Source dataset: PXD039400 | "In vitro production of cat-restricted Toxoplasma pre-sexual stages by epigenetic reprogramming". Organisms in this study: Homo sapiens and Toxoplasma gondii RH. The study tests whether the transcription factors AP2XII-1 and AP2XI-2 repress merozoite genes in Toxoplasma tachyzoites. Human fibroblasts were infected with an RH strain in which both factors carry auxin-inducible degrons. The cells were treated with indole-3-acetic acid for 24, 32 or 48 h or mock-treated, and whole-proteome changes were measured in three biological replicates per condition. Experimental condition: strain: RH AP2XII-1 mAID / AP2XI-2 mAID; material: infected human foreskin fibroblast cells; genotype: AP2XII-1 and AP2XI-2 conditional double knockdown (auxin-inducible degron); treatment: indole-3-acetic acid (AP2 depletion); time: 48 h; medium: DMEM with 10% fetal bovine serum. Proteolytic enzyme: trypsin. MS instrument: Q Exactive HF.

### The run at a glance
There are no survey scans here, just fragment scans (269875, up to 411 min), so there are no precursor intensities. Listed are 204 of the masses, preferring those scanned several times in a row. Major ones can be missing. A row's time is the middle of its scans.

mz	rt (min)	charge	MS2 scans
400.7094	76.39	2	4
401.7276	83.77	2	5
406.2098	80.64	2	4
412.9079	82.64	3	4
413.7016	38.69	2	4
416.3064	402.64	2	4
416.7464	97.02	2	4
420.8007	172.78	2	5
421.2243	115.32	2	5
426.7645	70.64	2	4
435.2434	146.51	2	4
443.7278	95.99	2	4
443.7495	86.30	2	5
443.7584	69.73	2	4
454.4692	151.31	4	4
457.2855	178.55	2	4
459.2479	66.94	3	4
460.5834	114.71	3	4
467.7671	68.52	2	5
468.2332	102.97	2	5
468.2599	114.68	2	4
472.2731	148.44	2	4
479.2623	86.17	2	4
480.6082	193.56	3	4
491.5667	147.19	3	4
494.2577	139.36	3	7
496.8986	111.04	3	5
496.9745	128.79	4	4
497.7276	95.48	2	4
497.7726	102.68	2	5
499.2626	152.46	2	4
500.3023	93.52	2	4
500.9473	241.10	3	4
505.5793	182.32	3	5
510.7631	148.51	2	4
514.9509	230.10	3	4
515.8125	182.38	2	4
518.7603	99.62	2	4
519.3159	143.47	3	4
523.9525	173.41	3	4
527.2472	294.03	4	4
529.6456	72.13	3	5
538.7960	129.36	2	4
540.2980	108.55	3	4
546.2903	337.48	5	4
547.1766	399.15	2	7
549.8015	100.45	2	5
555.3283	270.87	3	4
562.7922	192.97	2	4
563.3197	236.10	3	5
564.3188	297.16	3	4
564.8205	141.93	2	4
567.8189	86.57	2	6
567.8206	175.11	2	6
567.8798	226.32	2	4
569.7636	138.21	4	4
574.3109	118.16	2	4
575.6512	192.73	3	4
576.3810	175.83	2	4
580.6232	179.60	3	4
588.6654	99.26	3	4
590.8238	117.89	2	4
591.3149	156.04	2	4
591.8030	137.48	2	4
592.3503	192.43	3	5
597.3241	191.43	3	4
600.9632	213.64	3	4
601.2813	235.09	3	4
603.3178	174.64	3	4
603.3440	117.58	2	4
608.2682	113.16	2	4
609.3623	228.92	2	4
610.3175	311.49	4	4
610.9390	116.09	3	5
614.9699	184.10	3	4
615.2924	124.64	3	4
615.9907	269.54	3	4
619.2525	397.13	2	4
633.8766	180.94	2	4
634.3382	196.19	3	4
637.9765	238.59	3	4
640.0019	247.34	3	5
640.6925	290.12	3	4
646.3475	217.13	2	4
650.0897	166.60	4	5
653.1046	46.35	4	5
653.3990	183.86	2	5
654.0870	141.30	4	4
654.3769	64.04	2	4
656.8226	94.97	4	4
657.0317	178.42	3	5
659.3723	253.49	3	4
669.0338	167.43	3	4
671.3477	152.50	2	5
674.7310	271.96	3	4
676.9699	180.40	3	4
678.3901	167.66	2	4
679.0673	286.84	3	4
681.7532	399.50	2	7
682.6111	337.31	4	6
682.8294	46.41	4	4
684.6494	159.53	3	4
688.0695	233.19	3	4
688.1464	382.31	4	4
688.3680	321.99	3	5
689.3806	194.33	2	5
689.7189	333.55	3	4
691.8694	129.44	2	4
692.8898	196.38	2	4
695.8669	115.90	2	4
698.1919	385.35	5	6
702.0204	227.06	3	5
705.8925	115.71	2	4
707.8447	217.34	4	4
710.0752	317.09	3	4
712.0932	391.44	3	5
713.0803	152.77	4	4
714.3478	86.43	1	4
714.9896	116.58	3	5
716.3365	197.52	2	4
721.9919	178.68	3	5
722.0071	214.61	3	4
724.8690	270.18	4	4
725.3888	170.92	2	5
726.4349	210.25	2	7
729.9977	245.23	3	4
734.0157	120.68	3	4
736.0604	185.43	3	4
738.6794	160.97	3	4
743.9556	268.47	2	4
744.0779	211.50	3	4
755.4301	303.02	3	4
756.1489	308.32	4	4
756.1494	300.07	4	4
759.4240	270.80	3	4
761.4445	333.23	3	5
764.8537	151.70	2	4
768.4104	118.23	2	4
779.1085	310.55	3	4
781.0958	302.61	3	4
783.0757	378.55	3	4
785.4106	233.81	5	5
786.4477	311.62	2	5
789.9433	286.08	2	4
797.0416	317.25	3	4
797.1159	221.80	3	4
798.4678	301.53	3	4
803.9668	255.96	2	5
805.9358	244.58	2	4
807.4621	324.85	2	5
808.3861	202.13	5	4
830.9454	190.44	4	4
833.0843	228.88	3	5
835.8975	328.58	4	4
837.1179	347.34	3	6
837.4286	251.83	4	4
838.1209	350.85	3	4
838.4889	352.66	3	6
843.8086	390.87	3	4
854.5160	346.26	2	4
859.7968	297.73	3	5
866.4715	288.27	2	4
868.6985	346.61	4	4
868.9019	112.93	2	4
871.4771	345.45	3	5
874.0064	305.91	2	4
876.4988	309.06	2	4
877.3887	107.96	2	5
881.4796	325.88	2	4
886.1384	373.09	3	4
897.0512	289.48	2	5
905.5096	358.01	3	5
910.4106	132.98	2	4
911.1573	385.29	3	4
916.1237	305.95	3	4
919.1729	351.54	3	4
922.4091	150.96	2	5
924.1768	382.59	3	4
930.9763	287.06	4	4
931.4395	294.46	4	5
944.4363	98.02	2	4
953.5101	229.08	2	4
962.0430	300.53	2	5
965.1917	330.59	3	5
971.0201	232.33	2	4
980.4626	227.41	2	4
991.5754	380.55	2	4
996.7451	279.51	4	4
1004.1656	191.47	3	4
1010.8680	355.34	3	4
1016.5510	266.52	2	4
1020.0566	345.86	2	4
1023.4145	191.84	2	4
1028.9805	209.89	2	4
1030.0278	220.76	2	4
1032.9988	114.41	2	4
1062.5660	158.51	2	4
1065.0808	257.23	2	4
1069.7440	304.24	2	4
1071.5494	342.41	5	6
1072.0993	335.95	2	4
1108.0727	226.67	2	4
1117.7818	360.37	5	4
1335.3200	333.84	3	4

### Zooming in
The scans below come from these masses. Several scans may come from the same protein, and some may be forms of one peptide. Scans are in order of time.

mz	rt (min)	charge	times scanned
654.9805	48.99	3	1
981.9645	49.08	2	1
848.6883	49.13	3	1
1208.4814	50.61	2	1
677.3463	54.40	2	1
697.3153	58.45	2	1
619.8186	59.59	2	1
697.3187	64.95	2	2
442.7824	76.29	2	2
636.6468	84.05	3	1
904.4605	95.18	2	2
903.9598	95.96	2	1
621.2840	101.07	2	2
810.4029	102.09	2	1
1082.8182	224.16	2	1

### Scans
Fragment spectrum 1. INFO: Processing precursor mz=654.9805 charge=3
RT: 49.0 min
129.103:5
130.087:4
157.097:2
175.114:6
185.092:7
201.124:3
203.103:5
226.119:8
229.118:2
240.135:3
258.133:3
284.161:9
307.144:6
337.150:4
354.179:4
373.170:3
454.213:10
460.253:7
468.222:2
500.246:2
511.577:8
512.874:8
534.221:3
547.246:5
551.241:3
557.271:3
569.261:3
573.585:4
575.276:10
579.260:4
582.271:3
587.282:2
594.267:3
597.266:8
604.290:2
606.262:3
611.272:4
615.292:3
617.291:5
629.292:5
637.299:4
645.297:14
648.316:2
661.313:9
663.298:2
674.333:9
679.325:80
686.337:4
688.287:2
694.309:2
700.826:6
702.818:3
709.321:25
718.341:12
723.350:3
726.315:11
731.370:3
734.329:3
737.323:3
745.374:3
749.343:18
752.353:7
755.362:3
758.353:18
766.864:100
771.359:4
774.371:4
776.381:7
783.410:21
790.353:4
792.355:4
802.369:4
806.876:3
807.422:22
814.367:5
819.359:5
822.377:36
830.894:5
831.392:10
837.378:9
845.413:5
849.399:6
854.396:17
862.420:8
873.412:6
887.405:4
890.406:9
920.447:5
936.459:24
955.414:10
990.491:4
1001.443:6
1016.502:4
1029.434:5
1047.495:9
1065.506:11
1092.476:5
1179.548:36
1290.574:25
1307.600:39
Best match: TTVEPQQNEEKPQFC[+57.0215]K
How sure: confident
Protein: SAG-related sequence SRS59B (TGRH88_064830, A0A7J6JVU8, Toxoplasma gondii)
Fragment annotation:
  766.864 y12^2
  679.325 y5
  1307.600 y10
  822.377 y13-H2O^2
  1179.548 y9
  1290.574 y10-NH3
  936.459 y7
  807.422 y6
  758.353 y12-NH3^2
  645.297 y10-H2O^2
  718.341 y11^2
  1065.506 y8
  454.213 y3
  831.392 y13^2
  1047.495 y8-H2O
  284.161 b3-H2O
  597.266 internal PQQNE
  226.119 internal PQ
  185.092 b2-H2O
  307.144 y2
  203.103 b2
  129.103 y1-H2O
  130.087 y1-NH3
  354.179 internal PQQ
  582.271 y4
  201.124 internal TV
  755.362 b13^2
  468.222 internal PQQN
  229.118 internal VE

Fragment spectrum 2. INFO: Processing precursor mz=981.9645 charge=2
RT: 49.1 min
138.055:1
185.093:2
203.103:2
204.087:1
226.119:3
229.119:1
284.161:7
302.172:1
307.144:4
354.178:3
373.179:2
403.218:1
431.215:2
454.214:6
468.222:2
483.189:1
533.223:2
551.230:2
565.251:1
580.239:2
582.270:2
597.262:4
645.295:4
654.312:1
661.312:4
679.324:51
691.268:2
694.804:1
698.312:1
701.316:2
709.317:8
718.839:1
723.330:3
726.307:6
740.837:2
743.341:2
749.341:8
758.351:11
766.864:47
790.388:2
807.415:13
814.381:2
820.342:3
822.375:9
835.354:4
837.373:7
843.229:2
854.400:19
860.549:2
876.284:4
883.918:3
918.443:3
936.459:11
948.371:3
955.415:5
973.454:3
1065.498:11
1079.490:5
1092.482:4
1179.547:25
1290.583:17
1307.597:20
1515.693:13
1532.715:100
The same neutral mass as scan 1, at another charge and at about the same time. Recurring here: scan 1's y4, y5, y6, y7, y8, y9, y10 and y12^2.
Best match: TTVEPQQNEEKPQFC[+57.0215]K
How sure: confident
Protein: SAG-related sequence SRS59B (TGRH88_064830, A0A7J6JVU8, Toxoplasma gondii)
Fragment annotation:
  1532.715 y12
  679.324 y5
  766.864 y12^2
  1179.547 y9
  1307.597 y10
  1290.583 y10-NH3
  807.415 y6
  1515.693 y12-NH3
  758.351 y12-NH3^2
  936.459 y7
  1065.498 y8
  822.375 y13-H2O^2
  284.161 b3-H2O
  726.307 internal PQQNEE
  454.214 y3
  597.262 internal PQQNE
  307.144 y2
  645.295 y10-H2O^2
  226.119 internal PQ
  354.178 internal PQQ
  973.454 prec-NH3^2
  918.443 y7-H2O
  431.215 b4
  185.093 b2-H2O
  790.388 y6-NH3
  203.103 b2
  582.270 y4
  468.222 internal PQQN
  654.312 y10^2
  403.218 a4
  302.172 b3
  229.119 internal VE
  565.251 y4-NH3

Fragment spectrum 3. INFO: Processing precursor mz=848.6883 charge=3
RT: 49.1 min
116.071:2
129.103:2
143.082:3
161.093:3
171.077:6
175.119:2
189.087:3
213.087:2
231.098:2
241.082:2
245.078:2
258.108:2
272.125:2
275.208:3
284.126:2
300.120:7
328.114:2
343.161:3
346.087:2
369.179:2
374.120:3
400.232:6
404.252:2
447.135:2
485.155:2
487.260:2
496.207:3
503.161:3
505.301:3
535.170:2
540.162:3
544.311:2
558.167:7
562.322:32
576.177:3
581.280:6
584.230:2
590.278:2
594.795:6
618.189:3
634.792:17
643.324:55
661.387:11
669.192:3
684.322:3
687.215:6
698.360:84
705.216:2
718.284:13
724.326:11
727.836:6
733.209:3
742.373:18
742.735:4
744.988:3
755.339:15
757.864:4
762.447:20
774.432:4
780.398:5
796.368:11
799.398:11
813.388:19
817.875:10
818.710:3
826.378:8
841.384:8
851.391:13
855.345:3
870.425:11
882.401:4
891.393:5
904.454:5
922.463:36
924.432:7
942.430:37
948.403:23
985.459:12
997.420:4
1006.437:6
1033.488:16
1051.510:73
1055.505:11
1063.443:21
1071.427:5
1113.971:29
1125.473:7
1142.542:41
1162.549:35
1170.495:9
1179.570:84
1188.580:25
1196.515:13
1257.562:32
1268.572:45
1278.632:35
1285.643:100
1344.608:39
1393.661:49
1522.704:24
Best match: STETDDDEEEDVQEC[+57.0215]TVGTEKK
How sure: confident
Protein: SAG-related sequence SRS59B (TGRH88_064830, A0A7J6JVU8, Toxoplasma gondii)
Fragment annotation:
  1179.570 y10
  1051.510 y9
  1393.661 y12
  922.463 y8
  1278.632 y11
  1162.549 y10-NH3
  562.322 y5
  1113.971 y19^2
  1522.704 y13
  948.403 y16^2
  1063.443 y18^2
  762.447 y7
  1033.488 y9-H2O
  661.387 y6
  817.875 y14-NH3^2
  826.378 y14^2
  300.120 b3-H2O
  581.280 y10-H2O^2
  171.077 b2-H2O
  904.454 y8-H2O
  997.420 y17-NH3^2
  882.401 y15-NH3^2
  374.120 internal DEE
  189.087 b2
  343.161 internal DVQ
  505.301 y4
  503.161 internal DEEE
  275.208 y2
  161.093 a2
  129.103 y1-H2O
  544.311 y5-H2O
  213.087 internal TE-H2O
  258.108 internal QE
  231.098 internal TE
  245.078 internal DE
  346.087 internal DDD
  404.252 y3
  590.278 y10^2
  447.135 internal TDDD

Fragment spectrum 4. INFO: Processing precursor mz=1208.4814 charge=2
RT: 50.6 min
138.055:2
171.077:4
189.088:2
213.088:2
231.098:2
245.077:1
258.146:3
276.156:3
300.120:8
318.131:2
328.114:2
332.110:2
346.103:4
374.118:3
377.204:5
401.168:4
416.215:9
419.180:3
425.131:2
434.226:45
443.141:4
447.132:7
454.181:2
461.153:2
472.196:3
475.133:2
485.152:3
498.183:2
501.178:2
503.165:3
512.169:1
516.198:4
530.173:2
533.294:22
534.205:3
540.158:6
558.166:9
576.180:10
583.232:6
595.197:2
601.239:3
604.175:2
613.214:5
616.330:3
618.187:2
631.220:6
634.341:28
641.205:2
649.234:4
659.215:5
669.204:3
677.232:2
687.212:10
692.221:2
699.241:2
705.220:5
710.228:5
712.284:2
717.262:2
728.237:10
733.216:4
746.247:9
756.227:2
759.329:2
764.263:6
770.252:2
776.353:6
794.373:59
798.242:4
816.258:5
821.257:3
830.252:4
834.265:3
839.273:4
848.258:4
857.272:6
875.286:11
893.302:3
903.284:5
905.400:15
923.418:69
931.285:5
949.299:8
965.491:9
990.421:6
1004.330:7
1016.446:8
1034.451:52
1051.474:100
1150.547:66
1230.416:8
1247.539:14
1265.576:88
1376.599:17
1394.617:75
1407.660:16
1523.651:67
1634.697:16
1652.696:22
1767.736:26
Against scan 3, this peptide measures about 128.09 Da lighter. Recurring here: scan 3's b2. Moved by the same mass: that scan's y3 to 276.156 (y2 here), y4 to 377.204 (y3 here), y5 to 434.226 (y4 here), y6 to 533.294 (y5 here), y7 to 634.341 (y6 here).
Best match: STETDDDEEEDVQEC[+57.0215]TVGTEK
How sure: confident
Protein: SAG-related sequence SRS59B (TGRH88_064830, A0A7J6JVU8, Toxoplasma gondii)
Fragment annotation:
  1051.474 y9
  1265.576 y11
  1394.617 y12
  923.418 y8
  1523.651 y13
  1150.547 y10
  794.373 y7
  1034.451 y9-NH3
  434.226 y4
  634.341 y6
  1767.736 y15
  533.294 y5
  1652.696 y14
  1376.599 y12-H2O
  1634.697 y14-H2O
  905.400 y8-H2O
  875.286 b8-H2O
  416.215 y4-H2O
  746.247 b7-H2O
  300.120 b3-H2O
  1004.330 b9-H2O
  764.263 b7
  631.220 b6-H2O
  377.204 y3
  649.234 b6
  516.198 b5-H2O
  401.168 b4-H2O
  171.077 b2-H2O
  893.302 b8
  258.146 y2-H2O
  419.180 b4
  534.205 b5
  374.118 internal DEE
  276.156 y2
  616.330 y6-H2O
  503.165 internal DEEE
  318.131 b3
  189.088 b2
  332.110 internal TDD
  231.098 internal TE
  461.153 internal ETDD
  213.088 internal TE-H2O
  475.133 internal DDDE
  245.077 internal DE

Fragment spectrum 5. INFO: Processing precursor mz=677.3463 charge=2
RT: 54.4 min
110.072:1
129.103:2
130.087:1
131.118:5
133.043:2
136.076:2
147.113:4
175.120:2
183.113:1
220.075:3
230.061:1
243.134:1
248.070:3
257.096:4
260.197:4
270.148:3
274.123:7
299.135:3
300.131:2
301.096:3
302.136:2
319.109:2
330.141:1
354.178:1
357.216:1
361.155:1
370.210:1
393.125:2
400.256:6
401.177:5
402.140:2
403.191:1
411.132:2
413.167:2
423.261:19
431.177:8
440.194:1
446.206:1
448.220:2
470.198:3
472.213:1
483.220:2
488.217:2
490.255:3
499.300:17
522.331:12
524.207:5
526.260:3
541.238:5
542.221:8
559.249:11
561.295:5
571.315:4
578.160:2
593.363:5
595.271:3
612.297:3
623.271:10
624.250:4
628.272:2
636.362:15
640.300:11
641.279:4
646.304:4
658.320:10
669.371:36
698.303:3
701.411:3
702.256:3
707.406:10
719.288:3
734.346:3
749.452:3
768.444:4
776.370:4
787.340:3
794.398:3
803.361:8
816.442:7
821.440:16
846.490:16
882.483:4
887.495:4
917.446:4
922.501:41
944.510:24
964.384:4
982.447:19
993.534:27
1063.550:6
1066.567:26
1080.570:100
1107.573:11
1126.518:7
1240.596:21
Best match: IC[+57.0215]SATNNAVYIK
How sure: confident
Protein: SAG-related sequence SRS59B (TGRH88_064830, A0A7J6JVU8, Toxoplasma gondii)
Fragment annotation:
  1080.570 y10
  922.501 y8
  993.534 y9
  1240.596 y11
  423.261 y3
  522.331 y4
  707.406 y6
  274.123 b2
  1063.550 y10-NH3
  593.363 y5
  401.177 internal ATNN
  147.113 y1
  260.197 y2
  248.070 internal C[+57.0215]S
  220.075 internal C[+57.0215]S-CO
  612.297 y11-NH3^2
  301.096 internal C[+57.0215]SA-H2O
  136.076 imm(Y)
  300.131 internal NNA
  129.103 y1-H2O
  319.109 internal C[+57.0215]SA
  133.043 imm(C(cam))
  448.220 internal NAVY
  130.087 y1-NH3
  361.155 b3
  330.141 internal TNN
  230.061 internal C[+57.0215]S-H2O

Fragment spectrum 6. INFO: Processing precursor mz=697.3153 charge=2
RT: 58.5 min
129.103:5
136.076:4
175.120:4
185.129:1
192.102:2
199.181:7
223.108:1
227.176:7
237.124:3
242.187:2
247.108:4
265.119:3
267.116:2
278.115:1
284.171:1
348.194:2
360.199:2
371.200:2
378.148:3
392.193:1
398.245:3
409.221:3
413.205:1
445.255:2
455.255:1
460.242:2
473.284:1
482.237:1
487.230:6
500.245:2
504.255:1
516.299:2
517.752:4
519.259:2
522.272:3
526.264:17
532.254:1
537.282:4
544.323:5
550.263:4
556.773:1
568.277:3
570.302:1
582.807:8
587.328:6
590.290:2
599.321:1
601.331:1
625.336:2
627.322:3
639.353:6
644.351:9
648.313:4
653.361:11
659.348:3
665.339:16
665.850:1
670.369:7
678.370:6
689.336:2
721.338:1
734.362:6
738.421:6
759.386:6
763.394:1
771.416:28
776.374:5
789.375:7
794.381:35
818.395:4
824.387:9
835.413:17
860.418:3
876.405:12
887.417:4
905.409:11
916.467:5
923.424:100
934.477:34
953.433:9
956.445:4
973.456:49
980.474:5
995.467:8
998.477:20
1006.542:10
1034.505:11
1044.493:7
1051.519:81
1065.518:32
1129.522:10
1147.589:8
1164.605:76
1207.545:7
Best match: YTMYTM[+15.9949]NLNAR
How sure: fairly confident
Protein: SAG-related sequence SRS59B (TGRH88_064830, A0A7J6JVU8, Toxoplasma gondii)
Fragment annotation:
  934.477 y8-CH4SO
  1065.518 y9-CH4SO
  771.416 y7-CH4SO
  998.477 y8
  835.413 y7
  1129.522 y9
  670.369 y6-CH4SO
  734.362 y6
  587.328 y5
  980.474 y8-H2O
  136.076 imm(Y)
  818.395 y7-NH3
  175.120 y1
  247.108 b2-H2O
  237.124 a2
  378.148 b3-H2O
  265.119 b2
  360.199 y3
  473.284 y4
  570.302 y5-NH3

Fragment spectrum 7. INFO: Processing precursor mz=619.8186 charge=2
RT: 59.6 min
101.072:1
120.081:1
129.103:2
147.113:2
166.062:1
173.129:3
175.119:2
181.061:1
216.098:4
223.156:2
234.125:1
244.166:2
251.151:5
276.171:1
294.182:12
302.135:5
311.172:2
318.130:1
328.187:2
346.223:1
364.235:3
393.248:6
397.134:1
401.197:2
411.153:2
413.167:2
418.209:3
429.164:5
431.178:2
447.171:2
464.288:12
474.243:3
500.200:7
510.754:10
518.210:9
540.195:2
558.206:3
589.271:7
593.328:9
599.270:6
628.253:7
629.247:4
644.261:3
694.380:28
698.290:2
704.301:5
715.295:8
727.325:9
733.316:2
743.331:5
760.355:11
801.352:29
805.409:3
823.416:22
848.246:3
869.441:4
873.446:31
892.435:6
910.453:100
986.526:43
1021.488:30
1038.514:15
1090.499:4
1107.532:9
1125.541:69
Best match: ISQSETEAVFK
How sure: confident
Protein: SAG-related sequence SRS59B (TGRH88_064830, A0A7J6JVU8, Toxoplasma gondii)
Fragment annotation:
  910.453 y8
  1125.541 y10
  1021.488 y9-NH3
  694.380 y6
  823.416 y7
  1038.514 y9
  464.288 y4
  294.182 y2
  510.754 y9-H2O^2
  593.328 y5
  1107.532 y10-H2O
  892.435 y8-H2O
  393.248 y3
  302.135 internal TEA
  216.098 internal SQ
  805.409 y7-H2O
  173.129 a2
  147.113 y1
  311.172 b3-H2O
  431.178 internal ETEA
  447.171 internal SETE
  129.103 y1-H2O
  120.081 imm(F)
  276.171 y2-H2O
  101.072 imm(Q)
  318.130 internal SET

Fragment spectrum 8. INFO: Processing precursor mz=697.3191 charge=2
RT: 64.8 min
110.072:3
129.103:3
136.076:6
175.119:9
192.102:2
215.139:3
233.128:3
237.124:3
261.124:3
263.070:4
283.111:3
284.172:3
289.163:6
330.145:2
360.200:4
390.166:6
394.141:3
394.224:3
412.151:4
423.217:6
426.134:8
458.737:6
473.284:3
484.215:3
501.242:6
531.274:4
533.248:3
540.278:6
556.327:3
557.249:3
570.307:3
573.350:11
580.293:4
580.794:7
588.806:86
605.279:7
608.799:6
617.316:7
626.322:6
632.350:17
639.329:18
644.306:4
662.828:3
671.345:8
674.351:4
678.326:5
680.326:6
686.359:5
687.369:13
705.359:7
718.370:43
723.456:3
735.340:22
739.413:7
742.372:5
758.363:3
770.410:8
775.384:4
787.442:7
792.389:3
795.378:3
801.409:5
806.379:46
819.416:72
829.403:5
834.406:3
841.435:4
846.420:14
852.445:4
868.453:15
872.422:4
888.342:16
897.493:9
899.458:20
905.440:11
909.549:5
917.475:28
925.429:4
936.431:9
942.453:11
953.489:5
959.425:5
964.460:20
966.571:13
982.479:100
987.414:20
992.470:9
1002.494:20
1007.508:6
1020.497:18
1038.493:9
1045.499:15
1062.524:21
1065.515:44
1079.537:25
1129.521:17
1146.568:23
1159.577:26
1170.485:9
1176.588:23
Same precursor as scan 6, but 6 min later. A modification may sit on another residue here, which would move the fragments between the two sites. Recurring here: that scan's y1, y3, y4 and y9.
Best match: YTM[+15.9949]YTMNLNAR
How sure: confident
Protein: SAG-related sequence SRS59B (TGRH88_064830, A0A7J6JVU8, Toxoplasma gondii)
Fragment annotation:
  982.479 y8
  819.416 y7
  1065.515 y9-CH4SO
  718.370 y6
  964.460 y8-H2O
  1129.521 y9
  175.119 y1
  136.076 imm(Y)
  801.409 y7-H2O
  412.151 b3
  360.200 y3
  394.141 b3-H2O
  473.284 y4
  237.124 a2

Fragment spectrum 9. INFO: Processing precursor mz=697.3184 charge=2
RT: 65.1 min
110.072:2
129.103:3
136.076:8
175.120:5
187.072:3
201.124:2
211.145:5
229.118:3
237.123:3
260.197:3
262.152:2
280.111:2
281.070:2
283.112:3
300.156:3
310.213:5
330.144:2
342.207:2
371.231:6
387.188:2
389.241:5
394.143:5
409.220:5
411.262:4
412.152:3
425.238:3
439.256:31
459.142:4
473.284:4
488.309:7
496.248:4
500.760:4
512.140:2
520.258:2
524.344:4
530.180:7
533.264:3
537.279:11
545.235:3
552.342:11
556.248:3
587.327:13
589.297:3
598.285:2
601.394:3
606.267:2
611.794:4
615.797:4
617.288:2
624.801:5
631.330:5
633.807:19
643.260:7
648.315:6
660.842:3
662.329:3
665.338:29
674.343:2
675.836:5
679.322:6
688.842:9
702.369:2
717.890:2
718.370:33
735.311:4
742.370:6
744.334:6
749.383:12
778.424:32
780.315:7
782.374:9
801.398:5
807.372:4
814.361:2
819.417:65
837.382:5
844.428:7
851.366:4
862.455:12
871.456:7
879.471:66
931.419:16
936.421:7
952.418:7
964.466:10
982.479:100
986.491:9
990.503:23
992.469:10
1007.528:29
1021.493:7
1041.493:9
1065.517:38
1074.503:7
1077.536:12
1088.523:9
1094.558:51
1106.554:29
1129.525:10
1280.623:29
Same precursor as scan 8 and at about the same time. The peaks in common include scan 8's b3, y1, y4, y6, y7, y8 and y9.
Best match: YTM[+15.9949]YTMNLNAR
How sure: confident
Protein: SAG-related sequence SRS59B (TGRH88_064830, A0A7J6JVU8, Toxoplasma gondii)
Fragment annotation:
  982.479 y8
  819.417 y7
  1065.517 y9-CH4SO
  718.370 y6
  587.327 y5
  964.466 y8-H2O
  1129.525 y9
  136.076 imm(Y)
  175.120 y1
  801.398 y7-H2O
  394.143 b3-H2O
  473.284 y4
  412.152 b3
  237.123 a2

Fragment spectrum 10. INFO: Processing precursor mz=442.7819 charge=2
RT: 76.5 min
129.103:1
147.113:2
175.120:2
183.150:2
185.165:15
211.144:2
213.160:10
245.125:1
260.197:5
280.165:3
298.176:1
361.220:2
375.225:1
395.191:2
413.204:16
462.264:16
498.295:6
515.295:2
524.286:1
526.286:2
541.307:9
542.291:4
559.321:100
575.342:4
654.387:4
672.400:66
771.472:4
Best match: LVIPTVSR
How sure: fairly confident
Protein: SAG-related sequence SRS59B (TGRH88_064830, A0A7J6JVU8, Toxoplasma gondii)
Fragment annotation:
  559.321 y5
  672.400 y6
  462.264 y4
  185.165 a2
  213.160 b2
  541.307 y5-H2O
  542.291 y5-NH3
  654.387 y6-H2O
  771.472 y7
  280.165 y5^2
  361.220 y3
  183.150 internal IP-CO
  175.120 y1
  211.144 internal IP
  298.176 internal PTV
  245.125 y2-NH3

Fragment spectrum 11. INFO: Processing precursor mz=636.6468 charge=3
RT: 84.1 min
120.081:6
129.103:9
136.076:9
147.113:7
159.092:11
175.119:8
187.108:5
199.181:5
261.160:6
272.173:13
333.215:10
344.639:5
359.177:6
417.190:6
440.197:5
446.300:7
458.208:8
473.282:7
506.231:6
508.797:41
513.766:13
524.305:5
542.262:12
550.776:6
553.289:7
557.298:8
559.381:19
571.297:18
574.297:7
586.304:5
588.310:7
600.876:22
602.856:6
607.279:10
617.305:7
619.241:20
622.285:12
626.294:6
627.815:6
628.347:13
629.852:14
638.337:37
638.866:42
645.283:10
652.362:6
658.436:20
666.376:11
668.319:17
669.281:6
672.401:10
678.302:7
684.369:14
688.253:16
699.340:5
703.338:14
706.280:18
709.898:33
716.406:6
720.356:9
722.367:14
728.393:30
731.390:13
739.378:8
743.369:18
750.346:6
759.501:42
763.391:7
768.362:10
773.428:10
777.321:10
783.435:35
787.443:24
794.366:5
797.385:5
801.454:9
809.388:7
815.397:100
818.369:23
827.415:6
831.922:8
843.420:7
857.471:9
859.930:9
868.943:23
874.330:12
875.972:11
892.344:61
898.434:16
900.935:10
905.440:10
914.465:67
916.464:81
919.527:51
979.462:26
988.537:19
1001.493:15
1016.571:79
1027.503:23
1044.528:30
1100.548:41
Best match: C[+57.0215]KGASDSADPC[+57.0215]TVLISVK
How sure: confident
Protein: SAG-related sequence SRS59B (TGRH88_064830, A0A7J6JVU8, Toxoplasma gondii)
Fragment annotation:
  1016.571 y9
  892.344 b9
  919.527 y8
  759.501 y7
  508.797 y9^2
  619.241 b6
  559.381 y5
  706.280 b7
  874.330 b9-H2O
  333.215 y3
  777.321 b8
  129.103 y1-H2O
  557.298 y10-H2O^2
  458.208 internal PC[+57.0215]TV
  446.300 y4
  147.113 y1
  417.190 b4
  344.639 b7-H2O^2

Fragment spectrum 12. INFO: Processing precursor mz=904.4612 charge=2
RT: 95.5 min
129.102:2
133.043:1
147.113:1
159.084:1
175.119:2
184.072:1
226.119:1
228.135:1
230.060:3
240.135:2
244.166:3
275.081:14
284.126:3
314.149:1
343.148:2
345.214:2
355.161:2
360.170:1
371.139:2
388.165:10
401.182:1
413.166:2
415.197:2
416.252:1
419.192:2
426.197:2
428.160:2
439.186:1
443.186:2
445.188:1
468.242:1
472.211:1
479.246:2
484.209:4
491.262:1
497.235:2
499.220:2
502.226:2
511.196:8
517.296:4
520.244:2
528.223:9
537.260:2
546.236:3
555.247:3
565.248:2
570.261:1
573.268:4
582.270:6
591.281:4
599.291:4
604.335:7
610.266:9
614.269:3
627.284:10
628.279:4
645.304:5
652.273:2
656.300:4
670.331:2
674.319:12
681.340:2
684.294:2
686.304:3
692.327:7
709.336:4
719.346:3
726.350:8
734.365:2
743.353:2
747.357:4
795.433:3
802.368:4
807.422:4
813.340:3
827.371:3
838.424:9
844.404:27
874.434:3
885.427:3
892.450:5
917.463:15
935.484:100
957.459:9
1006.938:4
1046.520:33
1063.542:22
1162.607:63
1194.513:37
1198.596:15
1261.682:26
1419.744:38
Best match: C[+57.0215]NLGTVVQPSFSTATPK at M+1
How sure: confident
Protein: SAG-related sequence SRS59B (TGRH88_064830, A0A7J6JVU8, Toxoplasma gondii)
Fragment annotation:
  935.484 y9
  1162.607 y11
  1419.744 y14
  1046.520 y10-NH3
  1261.682 y12
  1063.542 y10
  917.463 y9-H2O
  275.081 b2
  388.165 b3
  627.284 b6-H2O
  528.223 b5-H2O
  838.424 y8
  604.335 y6
  645.304 b6
  628.279 b6-NH3
  517.296 y5
  591.281 internal PSFSTA
  244.166 y2
  546.236 b5
  520.244 internal PSFST
  345.214 y3
  734.365 y7-NH3
  428.160 b4-NH3
  371.139 b3-NH3
  419.192 internal PSFS
  129.102 y1-H2O
  445.188 b4
  226.119 internal QP
  228.135 internal NL
  360.170 a3
  416.252 y4
  133.043 a1
  468.242 y9^2
  147.113 y1

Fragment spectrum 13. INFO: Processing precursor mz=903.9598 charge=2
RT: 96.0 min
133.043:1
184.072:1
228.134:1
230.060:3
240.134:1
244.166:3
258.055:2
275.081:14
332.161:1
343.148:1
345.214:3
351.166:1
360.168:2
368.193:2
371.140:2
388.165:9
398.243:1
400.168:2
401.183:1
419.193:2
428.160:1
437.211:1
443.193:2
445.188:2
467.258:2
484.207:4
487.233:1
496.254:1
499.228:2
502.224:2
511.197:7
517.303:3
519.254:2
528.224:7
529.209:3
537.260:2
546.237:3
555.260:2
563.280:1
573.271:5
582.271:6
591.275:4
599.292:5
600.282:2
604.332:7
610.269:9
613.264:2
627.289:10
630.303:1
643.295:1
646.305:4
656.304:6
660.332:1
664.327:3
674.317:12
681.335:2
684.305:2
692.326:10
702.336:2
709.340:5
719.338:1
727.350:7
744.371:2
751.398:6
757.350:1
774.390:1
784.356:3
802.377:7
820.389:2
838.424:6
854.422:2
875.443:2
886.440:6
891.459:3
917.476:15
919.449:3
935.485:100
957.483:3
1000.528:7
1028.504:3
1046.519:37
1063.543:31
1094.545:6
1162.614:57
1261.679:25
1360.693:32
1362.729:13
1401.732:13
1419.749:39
Best match: C[+57.0215]NLGTVVQPSFSTATPK
How sure: confident
Protein: SAG-related sequence SRS59B (TGRH88_064830, A0A7J6JVU8, Toxoplasma gondii)
Fragment annotation:
  935.485 y9
  1162.614 y11
  1419.749 y14
  1046.519 y10-NH3
  1063.543 y10
  1261.679 y12
  917.476 y9-H2O
  275.081 b2
  1362.729 y13
  1401.732 y14-H2O
  627.289 b6-H2O
  388.165 b3
  604.332 y6
  727.350 b7-NH3
  528.224 b5-H2O
  838.424 y8
  751.398 y7
  591.275 internal PSFSTA
  244.166 y2
  529.209 b5-NH3
  517.303 y5
  345.214 y3
  546.237 b5
  419.193 internal PSFS
  360.168 a3
  854.422 b8-H2O
  258.055 b2-NH3
  445.188 b4
  744.371 b7
  371.140 b3-NH3
  398.243 y4-H2O
  428.160 b4-NH3
  228.134 internal NL
  332.161 internal PSF
  133.043 a1

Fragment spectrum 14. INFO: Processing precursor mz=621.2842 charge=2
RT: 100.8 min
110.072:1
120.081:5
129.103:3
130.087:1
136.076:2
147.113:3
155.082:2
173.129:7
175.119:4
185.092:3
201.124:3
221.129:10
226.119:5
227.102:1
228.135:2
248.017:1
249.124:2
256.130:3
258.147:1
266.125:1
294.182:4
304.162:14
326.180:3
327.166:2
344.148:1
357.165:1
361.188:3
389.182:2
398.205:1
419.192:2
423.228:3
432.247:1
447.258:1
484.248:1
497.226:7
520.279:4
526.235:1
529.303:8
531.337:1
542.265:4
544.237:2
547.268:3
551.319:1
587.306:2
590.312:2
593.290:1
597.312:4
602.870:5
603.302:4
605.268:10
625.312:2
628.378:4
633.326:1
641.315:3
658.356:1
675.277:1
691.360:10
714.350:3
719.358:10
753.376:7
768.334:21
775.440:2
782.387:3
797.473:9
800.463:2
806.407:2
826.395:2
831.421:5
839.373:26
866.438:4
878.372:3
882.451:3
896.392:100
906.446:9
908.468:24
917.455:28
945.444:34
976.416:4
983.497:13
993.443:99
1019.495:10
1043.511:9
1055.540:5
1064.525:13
Best match: TFPGAYWDER
How sure: confident
Protein: SAG-related sequence SRS59B (TGRH88_064830, A0A7J6JVU8, Toxoplasma gondii)
Fragment annotation:
  896.392 y7
  993.443 y8
  839.373 y6
  768.334 y5
  304.162 y2
  221.129 a2
  605.268 y4
  497.226 y8^2
  226.119 internal PGA
  120.081 imm(F)
  175.119 y1
  976.416 y8-NH3
  878.372 y7-H2O
  249.124 b2
  419.192 y3
  155.082 internal PG
  136.076 imm(Y)
  389.182 internal PGAY

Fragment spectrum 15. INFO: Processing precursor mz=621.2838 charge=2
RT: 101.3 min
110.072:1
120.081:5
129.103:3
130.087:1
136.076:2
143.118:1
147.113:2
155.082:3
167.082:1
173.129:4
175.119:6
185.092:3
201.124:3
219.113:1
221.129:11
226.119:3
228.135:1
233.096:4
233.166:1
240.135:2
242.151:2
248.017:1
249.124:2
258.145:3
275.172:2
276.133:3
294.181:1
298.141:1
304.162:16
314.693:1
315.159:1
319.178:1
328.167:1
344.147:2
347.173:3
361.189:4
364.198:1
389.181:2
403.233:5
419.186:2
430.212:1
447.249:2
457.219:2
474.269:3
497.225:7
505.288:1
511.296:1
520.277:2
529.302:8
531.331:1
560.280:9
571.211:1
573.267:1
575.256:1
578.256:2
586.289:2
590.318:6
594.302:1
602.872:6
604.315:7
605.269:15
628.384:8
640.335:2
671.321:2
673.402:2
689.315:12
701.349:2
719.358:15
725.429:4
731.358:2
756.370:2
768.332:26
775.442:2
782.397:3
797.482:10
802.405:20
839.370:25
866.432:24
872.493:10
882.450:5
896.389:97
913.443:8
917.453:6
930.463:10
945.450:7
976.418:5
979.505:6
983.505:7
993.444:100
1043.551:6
The same precursor as scan 14. Recurring here: scan 14's y2, y3, y4, y5, y6, y7, y8 and y8^2.
Best match: TFPGAYWDER
How sure: confident
Protein: SAG-related sequence SRS59B (TGRH88_064830, A0A7J6JVU8, Toxoplasma gondii)
Fragment annotation:
  993.444 y8
  896.389 y7
  768.332 y5
  839.370 y6
  304.162 y2
  605.269 y4
  221.129 a2
  497.225 y8^2
  175.119 y1
  976.418 y8-NH3
  120.081 imm(F)
  226.119 internal PGA
  155.082 internal PG
  419.186 y3
  136.076 imm(Y)
  249.124 b2
  389.181 internal PGAY
  328.167 b3-H2O

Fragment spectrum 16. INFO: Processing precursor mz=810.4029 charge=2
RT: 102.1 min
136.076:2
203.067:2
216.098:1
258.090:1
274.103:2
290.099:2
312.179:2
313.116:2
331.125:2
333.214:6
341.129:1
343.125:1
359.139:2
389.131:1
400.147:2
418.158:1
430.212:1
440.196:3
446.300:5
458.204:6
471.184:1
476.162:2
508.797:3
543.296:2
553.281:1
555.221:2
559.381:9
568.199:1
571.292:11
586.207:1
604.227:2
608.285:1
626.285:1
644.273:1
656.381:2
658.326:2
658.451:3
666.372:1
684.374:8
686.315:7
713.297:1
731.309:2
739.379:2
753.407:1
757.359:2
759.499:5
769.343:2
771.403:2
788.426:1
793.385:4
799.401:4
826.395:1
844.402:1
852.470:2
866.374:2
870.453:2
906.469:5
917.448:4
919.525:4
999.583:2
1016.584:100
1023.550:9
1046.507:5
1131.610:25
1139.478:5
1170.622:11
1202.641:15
Against scan 11, the neutral mass is about 288.13 Da lighter. Shared peaks include scan 11's y3, y4, y5, y7, y8, y9 and y9^2. Moved by the same mass: that scan's b7 to 418.158 (b5 here), b9 to 604.227 (b7 here).
Best match: GASDSADPC[+57.0215]TVLISVK
How sure: confident
Protein: SAG-related sequence SRS59B (TGRH88_064830, A0A7J6JVU8, Toxoplasma gondii)
Fragment annotation:
  1016.584 y9
  1131.610 y10
  1202.641 y11
  571.292 internal PC[+57.0215]TVL
  559.381 y5
  684.374 internal PC[+57.0215]TVLI
  333.214 y3
  458.204 internal PC[+57.0215]TV
  759.499 y7
  446.300 y4
  919.525 y8
  658.451 y6
  508.797 y9^2
  359.139 internal PC[+57.0215]T
  313.116 b4-H2O
  400.147 b5-H2O
  604.227 b7
  331.125 b4
  203.067 internal SD
  290.099 internal SDS
  274.103 internal ASD
  418.158 b5
  471.184 b6-H2O
  586.207 b7-H2O
  258.090 internal PC[+57.0215]
  341.129 internal PC[+57.0215]T-H2O
  216.098 b3
  389.131 internal DSAD

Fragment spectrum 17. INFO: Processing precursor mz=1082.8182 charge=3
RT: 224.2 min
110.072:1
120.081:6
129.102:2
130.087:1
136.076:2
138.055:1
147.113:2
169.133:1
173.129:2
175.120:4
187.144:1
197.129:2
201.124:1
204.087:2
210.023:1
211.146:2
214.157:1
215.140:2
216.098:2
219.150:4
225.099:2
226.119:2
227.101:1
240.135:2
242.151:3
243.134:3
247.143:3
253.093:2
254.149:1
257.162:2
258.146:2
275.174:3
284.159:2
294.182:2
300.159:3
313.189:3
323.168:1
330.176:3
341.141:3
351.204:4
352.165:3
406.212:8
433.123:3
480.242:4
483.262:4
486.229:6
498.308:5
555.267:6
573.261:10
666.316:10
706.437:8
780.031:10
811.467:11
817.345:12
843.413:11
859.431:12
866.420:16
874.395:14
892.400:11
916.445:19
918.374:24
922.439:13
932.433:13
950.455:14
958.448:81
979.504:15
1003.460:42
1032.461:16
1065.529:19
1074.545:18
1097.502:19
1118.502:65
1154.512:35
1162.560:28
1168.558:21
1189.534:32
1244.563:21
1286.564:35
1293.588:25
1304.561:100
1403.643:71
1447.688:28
Best match: VFDDSDGSC[+57.0215]SAQASLTSLVDASLTEDSSHDK at M+2
How sure: fairly confident
Protein: SAG-related sequence SRS59B (TGRH88_064830, A0A7J6JVU8, Toxoplasma gondii)
Fragment annotation:
  1304.561 y12
  1403.643 y13
  1118.502 y10
  1286.564 y12-H2O
  1189.534 y11
  918.374 y8
  817.345 y7
  573.261 y5
  486.229 y4
  120.081 imm(F)
  219.150 a2
  247.143 b2
  433.123 internal DDSD
  147.113 y1
  129.102 y1-H2O
  110.072 imm(H)
  130.087 y1-NH3

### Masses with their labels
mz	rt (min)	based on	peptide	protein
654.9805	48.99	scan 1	TTVEPQQNEEKPQFC[+57.0215]K	SAG-related sequence SRS59B (A0A7J6JVU8)
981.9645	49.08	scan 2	TTVEPQQNEEKPQFC[+57.0215]K	SAG-related sequence SRS59B (A0A7J6JVU8)
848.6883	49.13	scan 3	STETDDDEEEDVQEC[+57.0215]TVGTEKK	SAG-related sequence SRS59B (A0A7J6JVU8)
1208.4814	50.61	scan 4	STETDDDEEEDVQEC[+57.0215]TVGTEK	SAG-related sequence SRS59B (A0A7J6JVU8)
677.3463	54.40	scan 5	IC[+57.0215]SATNNAVYIK	SAG-related sequence SRS59B (A0A7J6JVU8)
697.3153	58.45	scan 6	YTMYTM[+15.9949]NLNAR	SAG-related sequence SRS59B (A0A7J6JVU8)
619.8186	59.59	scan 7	ISQSETEAVFK	SAG-related sequence SRS59B (A0A7J6JVU8)
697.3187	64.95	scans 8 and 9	YTM[+15.9949]YTMNLNAR	SAG-related sequence SRS59B (A0A7J6JVU8)
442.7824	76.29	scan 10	LVIPTVSR	SAG-related sequence SRS59B (A0A7J6JVU8)
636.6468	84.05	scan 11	C[+57.0215]KGASDSADPC[+57.0215]TVLISVK	SAG-related sequence SRS59B (A0A7J6JVU8)
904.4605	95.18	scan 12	C[+57.0215]NLGTVVQPSFSTATPK at M+1	SAG-related sequence SRS59B (A0A7J6JVU8)
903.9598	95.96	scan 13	C[+57.0215]NLGTVVQPSFSTATPK	SAG-related sequence SRS59B (A0A7J6JVU8)
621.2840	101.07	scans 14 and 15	TFPGAYWDER	SAG-related sequence SRS59B (A0A7J6JVU8)
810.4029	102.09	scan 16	GASDSADPC[+57.0215]TVLISVK	SAG-related sequence SRS59B (A0A7J6JVU8)
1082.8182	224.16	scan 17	VFDDSDGSC[+57.0215]SAQASLTSLVDASLTEDSSHDK at M+2	SAG-related sequence SRS59B (A0A7J6JVU8)

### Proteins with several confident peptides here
- Scans 1, 2, 3, 4, 5, 6, 7, 8, 9, 10, 11, 12, 13, 14, 15, 16 and 17: 12 peptides of SAG-related sequence SRS59B (TGRH88_064830, A0A7J6JVU8, Toxoplasma gondii). These scans cover residues 313-335, 341-356, 369-378, 387-394, 403-442 and 455-513 of its 570 residues.